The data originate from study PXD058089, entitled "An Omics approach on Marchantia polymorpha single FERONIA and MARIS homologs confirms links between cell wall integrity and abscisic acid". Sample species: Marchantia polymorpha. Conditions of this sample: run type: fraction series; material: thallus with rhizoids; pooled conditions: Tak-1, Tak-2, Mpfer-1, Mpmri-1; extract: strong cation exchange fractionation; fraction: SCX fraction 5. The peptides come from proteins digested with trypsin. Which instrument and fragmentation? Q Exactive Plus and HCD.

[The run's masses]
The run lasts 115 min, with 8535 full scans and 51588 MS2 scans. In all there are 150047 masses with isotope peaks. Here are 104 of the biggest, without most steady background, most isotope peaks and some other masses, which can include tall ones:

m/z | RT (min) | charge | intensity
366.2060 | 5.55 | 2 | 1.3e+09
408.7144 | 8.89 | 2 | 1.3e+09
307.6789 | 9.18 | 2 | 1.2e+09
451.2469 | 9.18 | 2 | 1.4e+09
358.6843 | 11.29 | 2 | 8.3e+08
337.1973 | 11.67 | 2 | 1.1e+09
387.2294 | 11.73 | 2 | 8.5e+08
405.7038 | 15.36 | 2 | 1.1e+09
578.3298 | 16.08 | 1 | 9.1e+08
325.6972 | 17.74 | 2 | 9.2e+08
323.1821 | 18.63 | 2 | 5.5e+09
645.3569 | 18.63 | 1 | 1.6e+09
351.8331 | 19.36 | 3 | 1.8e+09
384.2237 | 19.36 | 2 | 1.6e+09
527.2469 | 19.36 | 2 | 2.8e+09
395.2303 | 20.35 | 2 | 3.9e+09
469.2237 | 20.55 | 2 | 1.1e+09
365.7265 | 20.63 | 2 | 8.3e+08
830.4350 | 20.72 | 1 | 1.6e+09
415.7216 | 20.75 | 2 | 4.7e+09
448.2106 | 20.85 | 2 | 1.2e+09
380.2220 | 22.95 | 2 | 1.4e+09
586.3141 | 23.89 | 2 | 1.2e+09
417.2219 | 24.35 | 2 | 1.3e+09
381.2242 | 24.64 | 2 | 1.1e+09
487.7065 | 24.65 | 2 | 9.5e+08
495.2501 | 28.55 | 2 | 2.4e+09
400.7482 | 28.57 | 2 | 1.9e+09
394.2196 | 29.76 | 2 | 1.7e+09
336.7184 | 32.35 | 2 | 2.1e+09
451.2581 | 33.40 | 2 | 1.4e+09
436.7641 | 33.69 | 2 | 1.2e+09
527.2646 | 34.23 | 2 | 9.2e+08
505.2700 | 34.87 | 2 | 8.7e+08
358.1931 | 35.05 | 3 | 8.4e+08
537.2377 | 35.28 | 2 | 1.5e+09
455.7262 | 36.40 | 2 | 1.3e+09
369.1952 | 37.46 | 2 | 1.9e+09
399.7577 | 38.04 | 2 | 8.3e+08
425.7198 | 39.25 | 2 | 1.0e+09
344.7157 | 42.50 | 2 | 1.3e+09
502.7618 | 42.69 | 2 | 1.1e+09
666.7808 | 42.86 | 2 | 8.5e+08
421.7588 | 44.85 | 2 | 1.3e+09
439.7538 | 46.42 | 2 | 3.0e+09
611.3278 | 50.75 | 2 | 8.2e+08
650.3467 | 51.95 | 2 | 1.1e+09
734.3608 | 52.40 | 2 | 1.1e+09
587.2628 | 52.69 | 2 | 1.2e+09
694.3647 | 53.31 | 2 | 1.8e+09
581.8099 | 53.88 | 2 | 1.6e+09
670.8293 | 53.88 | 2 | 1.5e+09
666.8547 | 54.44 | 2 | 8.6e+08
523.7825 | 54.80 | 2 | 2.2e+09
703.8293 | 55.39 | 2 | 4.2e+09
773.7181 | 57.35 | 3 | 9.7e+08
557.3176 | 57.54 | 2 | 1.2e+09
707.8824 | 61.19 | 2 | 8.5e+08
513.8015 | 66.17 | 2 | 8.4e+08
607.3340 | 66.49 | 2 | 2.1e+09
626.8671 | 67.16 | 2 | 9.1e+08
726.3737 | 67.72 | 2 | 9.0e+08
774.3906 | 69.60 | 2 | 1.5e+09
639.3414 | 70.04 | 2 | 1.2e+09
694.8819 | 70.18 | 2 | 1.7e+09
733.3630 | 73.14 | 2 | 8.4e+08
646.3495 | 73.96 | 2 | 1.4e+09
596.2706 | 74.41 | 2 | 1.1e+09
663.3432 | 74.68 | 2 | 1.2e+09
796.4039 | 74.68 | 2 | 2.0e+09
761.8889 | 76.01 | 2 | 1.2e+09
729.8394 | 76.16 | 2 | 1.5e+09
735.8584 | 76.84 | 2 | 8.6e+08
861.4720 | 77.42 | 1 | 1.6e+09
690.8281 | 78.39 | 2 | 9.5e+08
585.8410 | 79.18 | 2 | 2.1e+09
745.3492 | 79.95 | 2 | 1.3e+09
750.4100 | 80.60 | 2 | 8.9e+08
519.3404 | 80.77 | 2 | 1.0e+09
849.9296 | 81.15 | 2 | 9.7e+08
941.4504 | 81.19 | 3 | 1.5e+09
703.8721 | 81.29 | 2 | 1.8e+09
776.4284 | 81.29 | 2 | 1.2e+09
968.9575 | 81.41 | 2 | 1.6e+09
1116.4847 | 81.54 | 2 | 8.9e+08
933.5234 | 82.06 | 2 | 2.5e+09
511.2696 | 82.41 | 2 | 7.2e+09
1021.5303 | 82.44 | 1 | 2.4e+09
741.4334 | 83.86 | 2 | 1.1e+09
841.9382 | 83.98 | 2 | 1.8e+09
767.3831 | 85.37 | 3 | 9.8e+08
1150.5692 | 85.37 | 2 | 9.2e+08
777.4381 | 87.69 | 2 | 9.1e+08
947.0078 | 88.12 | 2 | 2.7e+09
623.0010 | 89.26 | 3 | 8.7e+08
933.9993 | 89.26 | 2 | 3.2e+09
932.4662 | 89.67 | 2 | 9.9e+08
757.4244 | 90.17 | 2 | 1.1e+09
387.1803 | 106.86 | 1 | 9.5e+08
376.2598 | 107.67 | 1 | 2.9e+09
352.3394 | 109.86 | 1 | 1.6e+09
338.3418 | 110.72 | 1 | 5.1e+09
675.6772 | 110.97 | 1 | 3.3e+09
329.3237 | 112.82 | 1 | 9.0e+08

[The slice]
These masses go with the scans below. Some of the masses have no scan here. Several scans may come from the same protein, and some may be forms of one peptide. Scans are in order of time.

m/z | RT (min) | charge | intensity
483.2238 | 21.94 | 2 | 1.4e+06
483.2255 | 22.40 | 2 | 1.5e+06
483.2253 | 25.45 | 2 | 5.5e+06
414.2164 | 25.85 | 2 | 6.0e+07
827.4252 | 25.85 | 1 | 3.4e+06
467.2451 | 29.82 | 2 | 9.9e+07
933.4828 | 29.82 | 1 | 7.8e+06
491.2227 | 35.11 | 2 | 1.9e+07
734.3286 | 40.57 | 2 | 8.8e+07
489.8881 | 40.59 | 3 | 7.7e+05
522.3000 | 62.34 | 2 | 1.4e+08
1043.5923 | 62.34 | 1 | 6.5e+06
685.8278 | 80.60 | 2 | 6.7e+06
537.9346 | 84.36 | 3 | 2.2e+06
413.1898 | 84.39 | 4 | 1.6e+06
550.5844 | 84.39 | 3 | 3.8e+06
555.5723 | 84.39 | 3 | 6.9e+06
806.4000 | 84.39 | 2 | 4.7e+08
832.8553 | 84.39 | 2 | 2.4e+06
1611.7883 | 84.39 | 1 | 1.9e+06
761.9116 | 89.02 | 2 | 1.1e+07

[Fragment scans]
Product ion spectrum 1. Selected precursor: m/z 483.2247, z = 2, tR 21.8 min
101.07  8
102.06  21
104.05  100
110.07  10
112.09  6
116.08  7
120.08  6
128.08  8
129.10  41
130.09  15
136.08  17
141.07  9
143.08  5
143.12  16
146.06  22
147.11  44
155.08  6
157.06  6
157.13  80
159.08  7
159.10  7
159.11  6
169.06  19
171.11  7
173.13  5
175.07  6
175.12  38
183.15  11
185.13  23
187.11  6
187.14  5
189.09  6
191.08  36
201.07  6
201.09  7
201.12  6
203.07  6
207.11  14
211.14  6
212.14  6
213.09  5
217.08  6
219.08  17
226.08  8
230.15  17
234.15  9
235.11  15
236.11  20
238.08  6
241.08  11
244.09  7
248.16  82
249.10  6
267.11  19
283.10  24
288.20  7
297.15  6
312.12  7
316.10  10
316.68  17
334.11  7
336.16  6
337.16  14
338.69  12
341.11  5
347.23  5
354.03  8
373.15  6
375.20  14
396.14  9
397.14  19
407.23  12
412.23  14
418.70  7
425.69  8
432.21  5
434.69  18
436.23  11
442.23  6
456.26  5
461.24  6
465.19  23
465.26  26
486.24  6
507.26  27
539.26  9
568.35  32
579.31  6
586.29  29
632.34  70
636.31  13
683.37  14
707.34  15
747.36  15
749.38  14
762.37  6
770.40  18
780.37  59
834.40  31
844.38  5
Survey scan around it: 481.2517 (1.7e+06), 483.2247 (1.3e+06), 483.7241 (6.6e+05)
Suggested sequence: MSDPQM[+15.9949]IK
Match confidence: 0.98
Labelled peaks: 101.07 = imm. Q, 104.05 = imm. M, 129.10 = y1-H2O, 130.09 = y1-NH3, 147.11 = y1, 191.08 = a2, 201.07 = b2-H2O, 219.08 = b2, 316.10 = b3-H2O, 316.68 = y5^2+, 334.11 = b3, 373.15 = int PQM[+15.9949], 407.23 = y3, 486.24 = int PQM[+15.9949]I, 568.35 = y5-CH4SO, 632.34 = y5, 683.37 = y6-CH4SO, 747.36 = y6, 770.40 = y7-CH4SO, 834.40 = y7

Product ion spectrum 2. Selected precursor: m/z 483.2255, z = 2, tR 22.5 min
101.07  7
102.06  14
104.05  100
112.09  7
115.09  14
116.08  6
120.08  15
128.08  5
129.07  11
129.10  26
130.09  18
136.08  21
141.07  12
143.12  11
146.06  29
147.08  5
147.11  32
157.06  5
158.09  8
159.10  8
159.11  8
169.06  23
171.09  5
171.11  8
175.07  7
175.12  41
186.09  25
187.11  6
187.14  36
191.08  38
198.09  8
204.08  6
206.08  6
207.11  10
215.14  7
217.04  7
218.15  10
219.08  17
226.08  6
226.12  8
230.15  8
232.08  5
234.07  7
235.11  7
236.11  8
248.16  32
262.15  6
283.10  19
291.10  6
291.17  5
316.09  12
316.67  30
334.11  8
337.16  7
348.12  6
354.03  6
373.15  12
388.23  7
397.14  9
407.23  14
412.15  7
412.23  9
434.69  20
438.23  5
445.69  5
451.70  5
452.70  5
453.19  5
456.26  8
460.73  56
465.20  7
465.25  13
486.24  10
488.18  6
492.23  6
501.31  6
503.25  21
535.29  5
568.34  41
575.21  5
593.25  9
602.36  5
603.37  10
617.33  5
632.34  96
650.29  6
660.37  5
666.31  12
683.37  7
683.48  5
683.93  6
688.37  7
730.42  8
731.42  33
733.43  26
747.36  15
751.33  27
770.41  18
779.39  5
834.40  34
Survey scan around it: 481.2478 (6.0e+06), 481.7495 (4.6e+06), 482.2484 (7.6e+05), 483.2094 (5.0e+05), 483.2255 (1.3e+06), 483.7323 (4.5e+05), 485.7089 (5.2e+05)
Same precursor as scan 1. Recurring here: that scan's b2, b3, y1, y3, y5, y5^2+, y6 and y7.
Suggested sequence: MSDPQM[+15.9949]IK
Match confidence: 0.99
Labelled peaks: 101.07 = imm. Q, 104.05 = imm. M, 129.10 = y1-H2O, 130.09 = y1-NH3, 147.11 = y1, 191.08 = a2, 219.08 = b2, 316.09 = b3-H2O, 316.67 = y5^2+, 334.11 = b3, 373.15 = int PQM[+15.9949], 407.23 = y3, 486.24 = int PQM[+15.9949]I, 488.18 = int DPQM[+15.9949], 535.29 = y4, 568.34 = y5-CH4SO, 632.34 = y5, 683.37 = y6-CH4SO, 747.36 = y6, 770.41 = y7-CH4SO, 834.40 = y7

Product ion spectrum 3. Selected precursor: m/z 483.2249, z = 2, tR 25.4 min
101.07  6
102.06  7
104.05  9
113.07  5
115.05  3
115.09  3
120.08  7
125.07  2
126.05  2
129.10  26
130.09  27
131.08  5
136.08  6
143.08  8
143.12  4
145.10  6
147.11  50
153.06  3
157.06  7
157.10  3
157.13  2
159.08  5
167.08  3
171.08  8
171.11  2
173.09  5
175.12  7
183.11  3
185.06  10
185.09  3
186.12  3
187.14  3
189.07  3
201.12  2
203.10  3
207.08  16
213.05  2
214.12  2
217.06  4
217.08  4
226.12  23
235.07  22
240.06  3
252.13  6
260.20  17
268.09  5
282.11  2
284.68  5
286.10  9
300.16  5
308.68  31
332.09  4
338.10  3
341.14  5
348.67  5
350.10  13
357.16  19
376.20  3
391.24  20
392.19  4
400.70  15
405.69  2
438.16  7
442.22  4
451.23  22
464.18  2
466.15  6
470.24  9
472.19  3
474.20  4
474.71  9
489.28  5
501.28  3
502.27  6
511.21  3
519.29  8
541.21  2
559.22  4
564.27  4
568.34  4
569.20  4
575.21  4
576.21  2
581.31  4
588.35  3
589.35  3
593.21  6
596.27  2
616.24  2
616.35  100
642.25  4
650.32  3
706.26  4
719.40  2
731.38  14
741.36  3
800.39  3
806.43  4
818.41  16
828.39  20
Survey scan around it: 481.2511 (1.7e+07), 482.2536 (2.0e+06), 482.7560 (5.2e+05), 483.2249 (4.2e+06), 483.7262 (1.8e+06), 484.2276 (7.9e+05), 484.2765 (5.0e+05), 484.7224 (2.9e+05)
Suggested sequence: M[+15.9949]SDPQMIK
Match confidence: 0.99
Labelled peaks: 101.07 = imm. Q, 104.05 = imm. M, 129.10 = y1-H2O, 130.09 = y1-NH3, 147.11 = y1, 171.08 = b2-CH4SO, 207.08 = a2, 217.06 = b2-H2O, 226.12 = int PQ, 235.07 = b2, 260.20 = y2, 286.10 = b3-CH4SO, 300.16 = y5-NH3^2+, 308.68 = y5^2+, 332.09 = b3-H2O, 341.14 = int DPQ, 350.10 = b3, 357.16 = int PQM, 391.24 = y3, 400.70 = y7-H2O^2+, 451.23 = parent-CH4SO^2+, 470.24 = int PQMI, 472.19 = int DPQM, 474.71 = parent-NH3^2+, 501.28 = y4-H2O, 502.27 = y4-NH3, 511.21 = b5-CH4SO, 519.29 = y4, 575.21 = b5, 616.35 = y5, 642.25 = b6-CH4SO, 706.26 = b6, 731.38 = y6, 800.39 = y7-H2O, 818.41 = y7

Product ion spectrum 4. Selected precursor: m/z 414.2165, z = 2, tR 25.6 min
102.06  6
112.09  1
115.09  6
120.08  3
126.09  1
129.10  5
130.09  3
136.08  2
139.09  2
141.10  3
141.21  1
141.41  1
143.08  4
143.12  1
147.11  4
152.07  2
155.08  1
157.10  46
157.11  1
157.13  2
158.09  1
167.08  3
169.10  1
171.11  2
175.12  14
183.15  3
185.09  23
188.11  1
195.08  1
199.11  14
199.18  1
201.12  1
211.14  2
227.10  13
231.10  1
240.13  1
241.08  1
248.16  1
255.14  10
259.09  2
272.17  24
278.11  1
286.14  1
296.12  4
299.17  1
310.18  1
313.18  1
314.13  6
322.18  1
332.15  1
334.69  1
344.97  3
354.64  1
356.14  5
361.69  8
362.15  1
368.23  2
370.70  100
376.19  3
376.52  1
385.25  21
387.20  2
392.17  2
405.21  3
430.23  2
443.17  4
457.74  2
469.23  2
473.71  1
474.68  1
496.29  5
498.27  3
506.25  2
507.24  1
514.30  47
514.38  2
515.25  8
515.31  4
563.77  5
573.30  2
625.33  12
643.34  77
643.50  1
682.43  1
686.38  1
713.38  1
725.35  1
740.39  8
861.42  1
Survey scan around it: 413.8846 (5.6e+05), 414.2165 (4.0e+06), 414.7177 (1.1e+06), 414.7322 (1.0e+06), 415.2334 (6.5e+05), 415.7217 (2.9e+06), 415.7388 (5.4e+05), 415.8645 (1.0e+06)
Suggested sequence: SPEELPR
Match confidence: 0.99
Labelled peaks: 102.06 = imm. E, 112.09 = imm. R-NH3, 157.10 = a2, 157.11 = y1-H2O, 158.09 = y1-NH3, 167.08 = b2-H2O, 175.12 = y1, 183.15 = int LP-CO, 185.09 = b2, 199.11 = int PE-CO, 211.14 = int LP, 227.10 = int PE, 231.10 = int EE-CO, 241.08 = int EE-H2O, 255.14 = y2-NH3, 259.09 = int EE, 272.17 = y2, 286.14 = a3, 296.12 = b3-H2O, 314.13 = b3, 322.18 = y5^2+, 356.14 = int PEE, 361.69 = y6-H2O^2+, 368.23 = y3-NH3, 370.70 = y6^2+, 385.25 = y3, 405.21 = parent-H2O^2+, 443.17 = b4, 469.23 = int PEEL, 496.29 = y4-H2O, 514.30 = y4, 625.33 = y5-H2O, 643.34 = y5, 740.39 = y6

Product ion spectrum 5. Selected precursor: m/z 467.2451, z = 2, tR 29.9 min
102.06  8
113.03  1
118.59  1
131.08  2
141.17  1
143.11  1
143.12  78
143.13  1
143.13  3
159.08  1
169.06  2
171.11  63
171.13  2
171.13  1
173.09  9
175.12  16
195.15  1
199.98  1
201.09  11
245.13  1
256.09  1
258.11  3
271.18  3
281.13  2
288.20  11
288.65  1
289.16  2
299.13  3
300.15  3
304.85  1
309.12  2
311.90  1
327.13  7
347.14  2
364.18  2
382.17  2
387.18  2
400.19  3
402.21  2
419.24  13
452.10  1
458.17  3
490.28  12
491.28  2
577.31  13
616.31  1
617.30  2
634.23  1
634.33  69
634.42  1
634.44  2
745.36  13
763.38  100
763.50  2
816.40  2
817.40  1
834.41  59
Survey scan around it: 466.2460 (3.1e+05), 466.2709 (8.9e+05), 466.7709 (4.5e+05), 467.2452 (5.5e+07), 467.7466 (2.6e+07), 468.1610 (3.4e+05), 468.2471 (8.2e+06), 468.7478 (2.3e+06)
Suggested sequence: VAEGSAMIR
Match confidence: 0.99
Labelled peaks: 102.06 = imm. E, 131.08 = int SA-CO, 143.12 = a2, 159.08 = int SA, 171.11 = b2, 173.09 = int AE-CO, 175.12 = y1, 201.09 = int AE, 245.13 = int MI, 258.11 = int AEG, 271.18 = y2-NH3, 288.20 = y2, 289.16 = y5^2+, 300.15 = b3, 347.14 = int GSAM, 402.21 = y3-NH3, 419.24 = y3, 490.28 = y4, 577.31 = y5, 617.30 = y6-NH3, 634.33 = y6, 745.36 = y7-H2O, 763.38 = y7, 816.40 = y8-H2O, 834.41 = y8

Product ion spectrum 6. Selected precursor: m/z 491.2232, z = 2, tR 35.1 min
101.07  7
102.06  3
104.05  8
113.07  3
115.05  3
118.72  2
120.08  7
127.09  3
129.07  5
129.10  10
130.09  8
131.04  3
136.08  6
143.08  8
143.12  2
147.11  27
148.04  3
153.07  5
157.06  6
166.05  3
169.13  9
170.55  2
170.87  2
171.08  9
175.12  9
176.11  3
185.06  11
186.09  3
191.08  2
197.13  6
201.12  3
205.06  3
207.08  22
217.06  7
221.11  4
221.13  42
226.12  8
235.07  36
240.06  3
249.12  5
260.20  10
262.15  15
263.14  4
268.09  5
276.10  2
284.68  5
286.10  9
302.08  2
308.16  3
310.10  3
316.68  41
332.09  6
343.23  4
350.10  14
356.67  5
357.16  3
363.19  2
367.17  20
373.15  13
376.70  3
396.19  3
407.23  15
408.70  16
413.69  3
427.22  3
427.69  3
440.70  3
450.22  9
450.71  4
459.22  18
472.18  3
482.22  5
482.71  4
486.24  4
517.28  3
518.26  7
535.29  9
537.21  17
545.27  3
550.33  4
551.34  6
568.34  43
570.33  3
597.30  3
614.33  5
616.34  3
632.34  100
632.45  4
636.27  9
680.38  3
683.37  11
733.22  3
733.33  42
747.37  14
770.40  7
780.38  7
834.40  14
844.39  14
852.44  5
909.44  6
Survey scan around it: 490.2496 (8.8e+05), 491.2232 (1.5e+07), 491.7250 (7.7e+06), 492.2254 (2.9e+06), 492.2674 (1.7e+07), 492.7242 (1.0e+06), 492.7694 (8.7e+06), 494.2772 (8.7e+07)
Relative to scan 2, the neutral mass is about 16.00 Da heavier. The peaks in common include that scan's y1, y3, y4, y5, y5^2+, y6 and y7. Shifted by that mass: that scan's b2 to 235.07, b3 to 350.10.
Suggested sequence: M[+15.9949]SDPQM[+15.9949]IK
Match confidence: 0.99
Labelled peaks: 101.07 = imm. Q, 104.05 = imm. M, 129.10 = y1-H2O, 130.09 = y1-NH3, 147.11 = y1, 171.08 = b2-CH4SO, 207.08 = a2, 217.06 = b2-H2O, 235.07 = b2, 260.20 = y2, 284.68 = y5-CH4SO^2+, 286.10 = b3-CH4SO, 308.16 = y5-NH3^2+, 316.68 = y5^2+, 332.09 = b3-H2O, 343.23 = y3-CH4SO, 350.10 = b3, 373.15 = int PQM[+15.9949], 407.23 = y3, 408.70 = y7-H2O^2+, 459.22 = parent-CH4SO^2+, 482.22 = parent-H2O^2+, 482.71 = parent-NH3^2+, 486.24 = int PQM[+15.9949]I, 517.28 = y4-H2O, 518.26 = y4-NH3, 535.29 = y4, 568.34 = y5-CH4SO, 632.34 = y5, 683.37 = y6-CH4SO, 747.37 = y6, 770.40 = y7-CH4SO, 834.40 = y7

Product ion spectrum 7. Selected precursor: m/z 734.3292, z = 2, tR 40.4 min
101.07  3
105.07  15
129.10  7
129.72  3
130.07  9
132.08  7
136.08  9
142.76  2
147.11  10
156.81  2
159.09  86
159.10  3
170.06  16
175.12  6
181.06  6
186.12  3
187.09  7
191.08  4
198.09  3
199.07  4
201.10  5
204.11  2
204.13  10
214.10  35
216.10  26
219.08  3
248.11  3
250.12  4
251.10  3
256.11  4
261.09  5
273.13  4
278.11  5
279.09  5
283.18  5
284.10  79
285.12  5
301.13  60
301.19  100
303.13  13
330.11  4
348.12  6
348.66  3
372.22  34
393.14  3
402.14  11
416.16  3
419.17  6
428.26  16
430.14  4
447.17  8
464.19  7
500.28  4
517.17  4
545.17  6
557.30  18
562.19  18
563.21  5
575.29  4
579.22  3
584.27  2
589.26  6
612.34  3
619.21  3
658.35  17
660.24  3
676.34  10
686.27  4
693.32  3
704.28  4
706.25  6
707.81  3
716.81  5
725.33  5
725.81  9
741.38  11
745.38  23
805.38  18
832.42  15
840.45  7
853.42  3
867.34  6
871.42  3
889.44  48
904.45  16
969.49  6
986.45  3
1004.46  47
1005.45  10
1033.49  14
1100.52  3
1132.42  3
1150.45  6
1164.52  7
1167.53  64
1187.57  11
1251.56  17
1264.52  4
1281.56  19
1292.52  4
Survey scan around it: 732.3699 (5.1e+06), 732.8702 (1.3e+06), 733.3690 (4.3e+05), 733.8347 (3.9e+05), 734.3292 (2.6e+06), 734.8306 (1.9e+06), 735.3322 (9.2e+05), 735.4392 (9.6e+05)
Suggested sequence: WNYDGSSTGQAPGK
Match confidence: 0.99
Labelled peaks: 101.07 = imm. Q, 129.10 = y1-H2O, 136.08 = imm. Y, 147.11 = y1, 159.09 = imm. W, 186.12 = y2-H2O, 204.13 = y2, 250.12 = int NY-CO, 251.10 = int YD-CO, 273.13 = a2, 278.11 = int NY, 279.09 = int YD, 283.18 = y3-H2O, 284.10 = b2-NH3, 301.13 = b2, 301.19 = y3, 372.22 = y4, 393.14 = int NYD, 447.17 = b3-NH3, 464.19 = b3, 500.28 = y5, 557.30 = y6, 562.19 = b4-NH3, 579.22 = b4, 584.27 = y12^2+, 619.21 = b5-NH3, 658.35 = y7, 706.25 = b6-NH3, 725.33 = parent-H2O^2+, 725.81 = parent-NH3^2+, 745.38 = y8, 832.42 = y9, 871.42 = y10-H2O, 889.44 = y10, 986.45 = y11-H2O, 1004.46 = y11, 1167.53 = y12, 1264.52 = b12, 1281.56 = y13

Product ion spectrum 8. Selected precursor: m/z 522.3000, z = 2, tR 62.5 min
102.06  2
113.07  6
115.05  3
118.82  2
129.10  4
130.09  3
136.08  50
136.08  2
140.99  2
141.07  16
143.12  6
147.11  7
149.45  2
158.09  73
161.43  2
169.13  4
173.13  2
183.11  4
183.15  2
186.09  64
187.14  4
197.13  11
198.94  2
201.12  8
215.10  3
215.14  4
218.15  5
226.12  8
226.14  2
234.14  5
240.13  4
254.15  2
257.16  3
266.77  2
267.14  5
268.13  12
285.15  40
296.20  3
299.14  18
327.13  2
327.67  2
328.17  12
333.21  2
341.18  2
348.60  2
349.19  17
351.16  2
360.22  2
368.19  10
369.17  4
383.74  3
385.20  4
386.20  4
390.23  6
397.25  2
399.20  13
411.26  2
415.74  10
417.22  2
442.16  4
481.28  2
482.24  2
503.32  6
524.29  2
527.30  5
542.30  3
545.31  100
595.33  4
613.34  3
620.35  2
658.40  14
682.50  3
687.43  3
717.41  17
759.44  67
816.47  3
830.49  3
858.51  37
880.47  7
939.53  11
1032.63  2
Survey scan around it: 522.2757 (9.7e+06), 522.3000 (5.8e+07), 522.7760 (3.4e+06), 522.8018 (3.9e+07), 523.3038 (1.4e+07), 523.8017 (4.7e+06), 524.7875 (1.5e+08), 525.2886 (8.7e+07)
Suggested sequence: NAVTIPVMAK
Match confidence: 0.99
Labelled peaks: 129.10 = y1-H2O, 130.09 = y1-NH3, 147.11 = y1, 158.09 = a2, 169.13 = int PV-CO, 186.09 = b2, 187.14 = int TI-CO, 197.13 = int PV, 201.12 = y2-NH3, 215.14 = int TI, 218.15 = y2, 257.16 = a3, 267.14 = b3-H2O, 268.13 = b3-NH3, 285.15 = b3, 328.17 = int PVM, 349.19 = y3, 368.19 = b4-H2O, 369.17 = b4-NH3, 386.20 = b4, 399.20 = int PVMA, 411.26 = int VTIP, 545.31 = y5, 658.40 = y6, 759.44 = y7, 858.51 = y8
Looks chimeric with: YYDVLGVSK [z=2] - 234.14 = y2, 327.13 = b2, 390.23 = y4, 442.16 = b3, 503.32 = y5, 717.41 = y7, 880.47 = y8

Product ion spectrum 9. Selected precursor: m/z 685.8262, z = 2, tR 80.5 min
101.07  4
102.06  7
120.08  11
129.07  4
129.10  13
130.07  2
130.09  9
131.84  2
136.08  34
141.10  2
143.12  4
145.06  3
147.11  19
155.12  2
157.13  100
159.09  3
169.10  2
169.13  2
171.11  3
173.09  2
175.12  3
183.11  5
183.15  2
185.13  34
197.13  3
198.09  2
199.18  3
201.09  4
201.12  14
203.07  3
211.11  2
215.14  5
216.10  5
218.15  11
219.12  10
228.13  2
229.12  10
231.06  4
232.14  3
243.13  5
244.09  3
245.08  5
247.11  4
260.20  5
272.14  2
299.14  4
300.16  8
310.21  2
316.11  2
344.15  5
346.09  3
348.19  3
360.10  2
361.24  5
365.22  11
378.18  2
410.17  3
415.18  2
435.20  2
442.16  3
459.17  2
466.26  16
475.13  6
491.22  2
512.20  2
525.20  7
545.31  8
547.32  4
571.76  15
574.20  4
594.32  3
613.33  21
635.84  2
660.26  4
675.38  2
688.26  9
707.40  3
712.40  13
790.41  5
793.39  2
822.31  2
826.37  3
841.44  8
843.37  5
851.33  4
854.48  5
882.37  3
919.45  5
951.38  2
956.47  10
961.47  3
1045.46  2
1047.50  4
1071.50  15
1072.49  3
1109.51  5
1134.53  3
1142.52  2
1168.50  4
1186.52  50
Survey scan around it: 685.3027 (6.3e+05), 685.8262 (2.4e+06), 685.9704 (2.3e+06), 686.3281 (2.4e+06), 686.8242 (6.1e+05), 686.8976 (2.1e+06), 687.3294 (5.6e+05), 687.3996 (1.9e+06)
Suggested sequence: ALDDDEVFTFAK
Match confidence: 0.99
Labelled peaks: 102.06 = imm. E, 120.08 = imm. F, 129.10 = y1-H2O, 130.09 = y1-NH3, 147.11 = y1, 157.13 = a2, 185.13 = b2, 201.12 = y2-NH3, 203.07 = int DD-CO, 218.15 = y2, 229.12 = int LD, 231.06 = int DD, 245.08 = int DE, 300.16 = b3, 344.15 = int LDD, 346.09 = int DDD, 348.19 = y3-NH3, 360.10 = int DDE, 365.22 = y3, 415.18 = b4, 459.17 = int LDDD, 466.26 = y4, 475.13 = int DDDE, 512.20 = b5-H2O, 613.33 = y5, 712.40 = y6, 841.44 = y7, 956.47 = y8, 1071.50 = y9, 1186.52 = y10

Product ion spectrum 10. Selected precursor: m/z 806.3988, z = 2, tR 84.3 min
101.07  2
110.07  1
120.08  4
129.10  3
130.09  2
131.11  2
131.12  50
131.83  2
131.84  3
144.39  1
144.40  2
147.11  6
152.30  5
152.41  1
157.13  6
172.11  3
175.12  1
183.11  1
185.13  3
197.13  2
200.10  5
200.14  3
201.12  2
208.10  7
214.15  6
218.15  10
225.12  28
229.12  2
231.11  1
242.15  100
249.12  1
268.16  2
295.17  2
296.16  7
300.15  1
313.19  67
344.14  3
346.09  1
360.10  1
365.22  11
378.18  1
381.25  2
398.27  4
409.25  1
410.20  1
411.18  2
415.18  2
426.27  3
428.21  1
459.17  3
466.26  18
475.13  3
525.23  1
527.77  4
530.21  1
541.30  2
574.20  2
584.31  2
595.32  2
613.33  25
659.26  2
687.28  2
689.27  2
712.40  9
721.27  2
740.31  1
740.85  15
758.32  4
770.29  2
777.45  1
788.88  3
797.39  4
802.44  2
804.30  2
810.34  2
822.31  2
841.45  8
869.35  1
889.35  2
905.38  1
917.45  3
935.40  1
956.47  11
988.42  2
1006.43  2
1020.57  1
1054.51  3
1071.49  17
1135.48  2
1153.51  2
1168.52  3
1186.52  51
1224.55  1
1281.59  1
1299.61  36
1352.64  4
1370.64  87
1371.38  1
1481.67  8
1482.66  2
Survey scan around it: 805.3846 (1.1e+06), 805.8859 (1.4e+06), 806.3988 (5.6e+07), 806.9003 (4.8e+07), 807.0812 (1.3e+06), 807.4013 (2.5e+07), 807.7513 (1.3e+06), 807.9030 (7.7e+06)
Compared with scan 9, this peptide measures about 241.15 Da heavier. Shared peaks include scan 9's y3, y4, y5, y6, y7, y8, y9 and y10. Moved by the same mass: scan 9's b2 to 426.27 (b4 here), b3 to 541.30 (b5 here).
Suggested sequence: LQALDDDEVFTFAK
Match confidence: 0.99
Labelled peaks: 101.07 = imm. Q, 120.08 = imm. F, 129.10 = y1-H2O, 130.09 = y1-NH3, 147.11 = y1, 157.13 = int AL-CO, 172.11 = int QA-CO, 185.13 = int AL, 200.10 = int QA, 200.14 = y2-H2O, 201.12 = y2-NH3, 214.15 = a2, 218.15 = y2, 225.12 = b2-NH3, 229.12 = int LD, 231.11 = int FT-H2O, 242.15 = b2, 249.12 = int FT, 295.17 = b3-H2O, 296.16 = b3-NH3, 300.15 = int ALD, 313.19 = b3, 344.14 = int LDD, 346.09 = int DDD, 360.10 = int DDE, 365.22 = y3, 398.27 = a4, 409.25 = b4-NH3, 415.18 = int ALDD, 426.27 = b4, 428.21 = int QALD, 459.17 = int LDDD, 466.26 = y4, 475.13 = int DDDE, 541.30 = b5, 595.32 = y5-H2O, 613.33 = y5, 712.40 = y6, 740.85 = y13-H2O^2+, 797.39 = parent-H2O^2+, 841.45 = y7, 956.47 = y8, 1071.49 = y9, 1168.52 = y10-H2O, 1186.52 = y10, 1281.59 = y11-H2O, 1299.61 = y11, 1352.64 = y12-H2O, 1370.64 = y12, 1481.67 = y13-NH3

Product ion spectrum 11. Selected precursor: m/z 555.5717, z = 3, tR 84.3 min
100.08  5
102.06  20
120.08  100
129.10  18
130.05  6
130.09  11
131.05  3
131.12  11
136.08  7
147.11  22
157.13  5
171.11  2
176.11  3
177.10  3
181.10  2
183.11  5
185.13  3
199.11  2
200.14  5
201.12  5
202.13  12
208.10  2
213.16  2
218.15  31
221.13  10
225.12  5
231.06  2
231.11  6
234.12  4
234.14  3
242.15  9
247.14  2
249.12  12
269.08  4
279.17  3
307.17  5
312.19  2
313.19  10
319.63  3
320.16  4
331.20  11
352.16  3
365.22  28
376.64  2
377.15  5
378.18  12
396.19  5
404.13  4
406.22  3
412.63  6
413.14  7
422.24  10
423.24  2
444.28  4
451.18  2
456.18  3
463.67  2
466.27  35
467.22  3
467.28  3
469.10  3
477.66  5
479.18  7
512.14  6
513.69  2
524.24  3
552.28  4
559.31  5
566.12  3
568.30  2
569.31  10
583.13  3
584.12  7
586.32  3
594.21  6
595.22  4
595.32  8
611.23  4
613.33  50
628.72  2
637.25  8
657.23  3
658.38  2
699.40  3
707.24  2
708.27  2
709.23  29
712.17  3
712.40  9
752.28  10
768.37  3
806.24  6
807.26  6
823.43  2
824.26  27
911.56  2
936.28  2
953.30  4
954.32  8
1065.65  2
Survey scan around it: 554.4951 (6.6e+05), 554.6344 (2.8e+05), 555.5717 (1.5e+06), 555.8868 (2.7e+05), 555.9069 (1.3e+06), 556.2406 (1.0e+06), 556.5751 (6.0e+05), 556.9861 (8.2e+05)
Relative to scan 10, the neutral mass is about 52.91 Da heavier. The peaks in common include scan 10's b2, b3, y1, y2, y3, y4, y5 and y6. Moved by the same mass: scan 10's b5 to 594.21.
Suggested sequence: LQALDDDEVFTFAK, carrying an iron(III) ion in place of three protons (+52.911 Da) at an undetermined site
Match confidence: 0.90
Labelled peaks: 102.06 = imm. E, 120.08 = imm. F, 129.10 = y1-H2O, 130.09 = y1-NH3, 147.11 = y1, 157.13 = int AL-CO, 183.11 = y3^2+, 185.13 = int AL, 200.14 = y2-H2O, 201.12 = y2-NH3, 218.15 = y2, 221.13 = int FT-CO, 225.12 = b2-NH3, 231.06 = int DD, 231.11 = int FT-H2O, 242.15 = b2, 247.14 = int VF, 249.12 = int FT, 307.17 = y5^2+, 313.19 = b3, 320.16 = int TFA, 365.22 = y3, 378.18 = int FTF-H2O, 396.19 = int FTF, 466.27 = y4, 594.21 = b5, 595.32 = y5-H2O, 613.33 = y5, 709.23 = b6, 712.40 = y6, 806.24 = b7-H2O, 823.43 = y7-H2O, 824.26 = b7, 936.28 = b8-NH3, 953.30 = b8

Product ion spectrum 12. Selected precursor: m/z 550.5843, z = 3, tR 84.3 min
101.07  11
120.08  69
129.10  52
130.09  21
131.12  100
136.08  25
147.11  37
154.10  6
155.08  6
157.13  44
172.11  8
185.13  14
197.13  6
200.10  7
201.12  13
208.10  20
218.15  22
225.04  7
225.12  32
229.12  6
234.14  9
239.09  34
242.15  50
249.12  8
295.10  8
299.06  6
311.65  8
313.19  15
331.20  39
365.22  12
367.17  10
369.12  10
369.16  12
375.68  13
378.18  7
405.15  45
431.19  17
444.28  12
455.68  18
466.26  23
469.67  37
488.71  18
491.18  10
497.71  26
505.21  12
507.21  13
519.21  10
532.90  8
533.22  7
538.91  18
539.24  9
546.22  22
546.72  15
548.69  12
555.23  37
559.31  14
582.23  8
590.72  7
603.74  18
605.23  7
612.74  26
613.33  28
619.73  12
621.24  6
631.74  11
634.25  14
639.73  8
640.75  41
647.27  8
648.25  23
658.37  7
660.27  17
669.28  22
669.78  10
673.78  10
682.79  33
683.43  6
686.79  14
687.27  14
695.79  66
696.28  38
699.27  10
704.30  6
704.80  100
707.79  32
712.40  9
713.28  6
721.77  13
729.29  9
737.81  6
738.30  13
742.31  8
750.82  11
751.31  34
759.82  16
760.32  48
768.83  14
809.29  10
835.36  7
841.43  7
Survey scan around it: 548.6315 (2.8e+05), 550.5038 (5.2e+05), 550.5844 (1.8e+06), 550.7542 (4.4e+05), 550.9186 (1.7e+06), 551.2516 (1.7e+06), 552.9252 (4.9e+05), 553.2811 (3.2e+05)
Compared with scan 10, the neutral mass is about 37.95 Da heavier. Recurring here: that scan's b3, y1, y2, y3, y4, y5, y6 and y7.
Suggested sequence: LQALDDDEVFTFAK and a calcium ion in place of two protons (+37.947 Da), position not fixed by the fragments
Match confidence: 0.90
Labelled peaks: 101.07 = imm. Q, 120.08 = imm. F, 129.10 = y1-H2O, 130.09 = y1-NH3, 147.11 = y1, 157.13 = int AL-CO, 172.11 = int QA-CO, 185.13 = int AL, 200.10 = int QA, 201.12 = y2-NH3, 218.15 = y2, 225.12 = b2-NH3, 229.12 = int LD, 242.15 = b2, 249.12 = int FT, 313.19 = b3, 365.22 = y3, 466.26 = y4, 488.71 = y8-H2O^2+, 497.71 = y8^2+, 546.22 = y9-H2O^2+, 546.72 = y9-NH3^2+, 555.23 = y9^2+, 603.74 = y10-H2O^2+, 612.74 = y10^2+, 613.33 = y5, 660.27 = y11-H2O^2+, 669.28 = y11^2+, 695.79 = y12-H2O^2+, 696.28 = y12-NH3^2+, 704.80 = y12^2+, 712.40 = y6, 759.82 = y13-H2O^2+, 760.32 = y13-NH3^2+, 768.83 = y13^2+, 809.29 = b7, 841.43 = y7

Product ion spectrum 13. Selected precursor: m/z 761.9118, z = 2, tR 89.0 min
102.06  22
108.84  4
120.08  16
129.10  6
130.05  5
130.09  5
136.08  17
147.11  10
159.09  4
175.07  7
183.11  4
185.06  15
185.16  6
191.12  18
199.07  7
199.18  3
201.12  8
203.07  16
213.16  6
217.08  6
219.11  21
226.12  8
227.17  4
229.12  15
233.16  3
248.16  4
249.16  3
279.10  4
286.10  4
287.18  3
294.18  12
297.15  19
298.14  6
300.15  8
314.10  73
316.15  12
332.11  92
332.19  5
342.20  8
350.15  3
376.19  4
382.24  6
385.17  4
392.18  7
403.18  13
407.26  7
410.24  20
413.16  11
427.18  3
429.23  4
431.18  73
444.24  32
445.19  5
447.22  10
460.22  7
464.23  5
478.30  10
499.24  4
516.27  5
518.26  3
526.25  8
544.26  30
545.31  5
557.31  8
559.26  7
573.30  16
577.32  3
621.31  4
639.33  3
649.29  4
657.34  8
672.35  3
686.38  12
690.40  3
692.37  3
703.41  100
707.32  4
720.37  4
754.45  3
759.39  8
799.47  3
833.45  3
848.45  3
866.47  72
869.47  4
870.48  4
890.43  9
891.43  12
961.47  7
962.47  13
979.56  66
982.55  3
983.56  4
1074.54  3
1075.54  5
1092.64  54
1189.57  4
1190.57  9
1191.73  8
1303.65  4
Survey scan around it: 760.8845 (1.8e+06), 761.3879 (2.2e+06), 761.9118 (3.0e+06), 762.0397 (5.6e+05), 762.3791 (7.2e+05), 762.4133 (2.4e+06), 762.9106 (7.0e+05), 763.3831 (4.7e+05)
Suggested sequence: DSEVILYPQAIFK
Match confidence: 0.99
Labelled peaks: 102.06 = imm. E, 120.08 = imm. F, 129.10 = y1-H2O, 130.09 = y1-NH3, 136.08 = imm. Y, 147.11 = y1, 175.07 = a2, 185.06 = b2-H2O, 185.16 = int VI-CO, 199.07 = int SE-H2O, 199.18 = int IL-CO, 201.12 = int EV-CO, 203.07 = b2, 213.16 = int VI, 217.08 = int SE, 226.12 = int PQ, 227.17 = int IL, 229.12 = int EV, 294.18 = y2, 297.15 = int PQA, 298.14 = int SEV-H2O, 314.10 = b3-H2O, 316.15 = int SEV, 332.11 = b3, 332.19 = int AIF, 342.20 = int EVI, 403.18 = a4, 407.26 = y3, 410.24 = int PQAI, 413.16 = b4-H2O, 431.18 = b4, 460.22 = int YPQA, 478.30 = y4, 516.27 = a5, 526.25 = b5-H2O, 544.26 = b5, 557.31 = int PQAIF, 639.33 = b6-H2O, 657.34 = b6, 686.38 = y6-NH3, 703.41 = y6, 866.47 = y7, 979.56 = y8, 1092.64 = y9

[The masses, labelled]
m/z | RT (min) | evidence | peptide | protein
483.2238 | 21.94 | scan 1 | MSDPQM[+15.9949]IK | pyridoxal 5'-phosphate synthase (glutamine hydrolyzing) (A0A176VQC0)
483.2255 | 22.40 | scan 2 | MSDPQM[+15.9949]IK | pyridoxal 5'-phosphate synthase (glutamine hydrolyzing) (A0A176VQC0)
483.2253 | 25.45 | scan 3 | M[+15.9949]SDPQMIK | pyridoxal 5'-phosphate synthase (glutamine hydrolyzing) (A0A176VQC0)
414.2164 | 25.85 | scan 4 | SPEELPR | Glutamine synthetase (A0A176VRD6)
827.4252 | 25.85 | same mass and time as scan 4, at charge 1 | SPEELPR | Glutamine synthetase (A0A176VRD6)
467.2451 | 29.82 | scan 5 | VAEGSAMIR | pyridoxal 5'-phosphate synthase (glutamine hydrolyzing) (A0A176VQC0)
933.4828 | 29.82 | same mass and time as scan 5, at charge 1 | VAEGSAMIR | pyridoxal 5'-phosphate synthase (glutamine hydrolyzing) (A0A176VQC0)
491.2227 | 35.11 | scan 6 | M[+15.9949]SDPQM[+15.9949]IK | pyridoxal 5'-phosphate synthase (glutamine hydrolyzing) (A0A176VQC0)
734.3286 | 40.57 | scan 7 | WNYDGSSTGQAPGK | Glutamine synthetase (A0A176VRD6)
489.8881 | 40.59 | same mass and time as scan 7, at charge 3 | WNYDGSSTGQAPGK | Glutamine synthetase (A0A176VRD6)
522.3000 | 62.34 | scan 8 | NAVTIPVMAK | pyridoxal 5'-phosphate synthase (glutamine hydrolyzing) (A0A176VQC0)
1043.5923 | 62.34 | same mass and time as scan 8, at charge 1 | NAVTIPVMAK | pyridoxal 5'-phosphate synthase (glutamine hydrolyzing) (A0A176VQC0)
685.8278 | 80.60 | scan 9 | ALDDDEVFTFAK | pyridoxal 5'-phosphate synthase (glutamine hydrolyzing) (A0A176VQC0)
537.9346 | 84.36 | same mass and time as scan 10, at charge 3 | LQALDDDEVFTFAK | pyridoxal 5'-phosphate synthase (glutamine hydrolyzing) (A0A176VQC0)
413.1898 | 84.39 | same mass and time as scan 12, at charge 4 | LQALDDDEVFTFAK and a calcium ion in place of two protons (+37.947 Da), position not fixed by the fragments | pyridoxal 5'-phosphate synthase (glutamine hydrolyzing) (A0A176VQC0)
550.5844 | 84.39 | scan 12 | LQALDDDEVFTFAK with a calcium ion in place of two protons (+37.947 Da) (unlocalised) | pyridoxal 5'-phosphate synthase (glutamine hydrolyzing) (A0A176VQC0)
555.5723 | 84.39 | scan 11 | LQALDDDEVFTFAK + an iron(III) ion in place of three protons (+52.911 Da) (site open) | pyridoxal 5'-phosphate synthase (glutamine hydrolyzing) (A0A176VQC0)
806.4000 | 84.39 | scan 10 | LQALDDDEVFTFAK | pyridoxal 5'-phosphate synthase (glutamine hydrolyzing) (A0A176VQC0)
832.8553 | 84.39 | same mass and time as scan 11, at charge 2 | LQALDDDEVFTFAK, carrying an iron(III) ion in place of three protons (+52.911 Da) at an undetermined site | pyridoxal 5'-phosphate synthase (glutamine hydrolyzing) (A0A176VQC0)
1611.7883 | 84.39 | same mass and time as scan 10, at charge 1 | LQALDDDEVFTFAK | pyridoxal 5'-phosphate synthase (glutamine hydrolyzing) (A0A176VQC0)
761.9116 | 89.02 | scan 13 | DSEVILYPQAIFK | Glutamine synthetase (A0A176VRD6)

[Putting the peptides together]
- Scans 1, 2, 3, 5, 6, 8, 9, 10, 11 and 12: 5 peptides of pyridoxal 5'-phosphate synthase (glutamine hydrolyzing) (AXG93_2590s1040, A0A176VQC0). These scans cover residues 77-84, 88-97, 155-163 and 190-203 of its 383 residues.
- Scans 4, 7 and 13: 3 peptides of Glutamine synthetase (AXG93_961s1390, A0A176VRD6). These scans cover residues 60-93 of its 380 residues.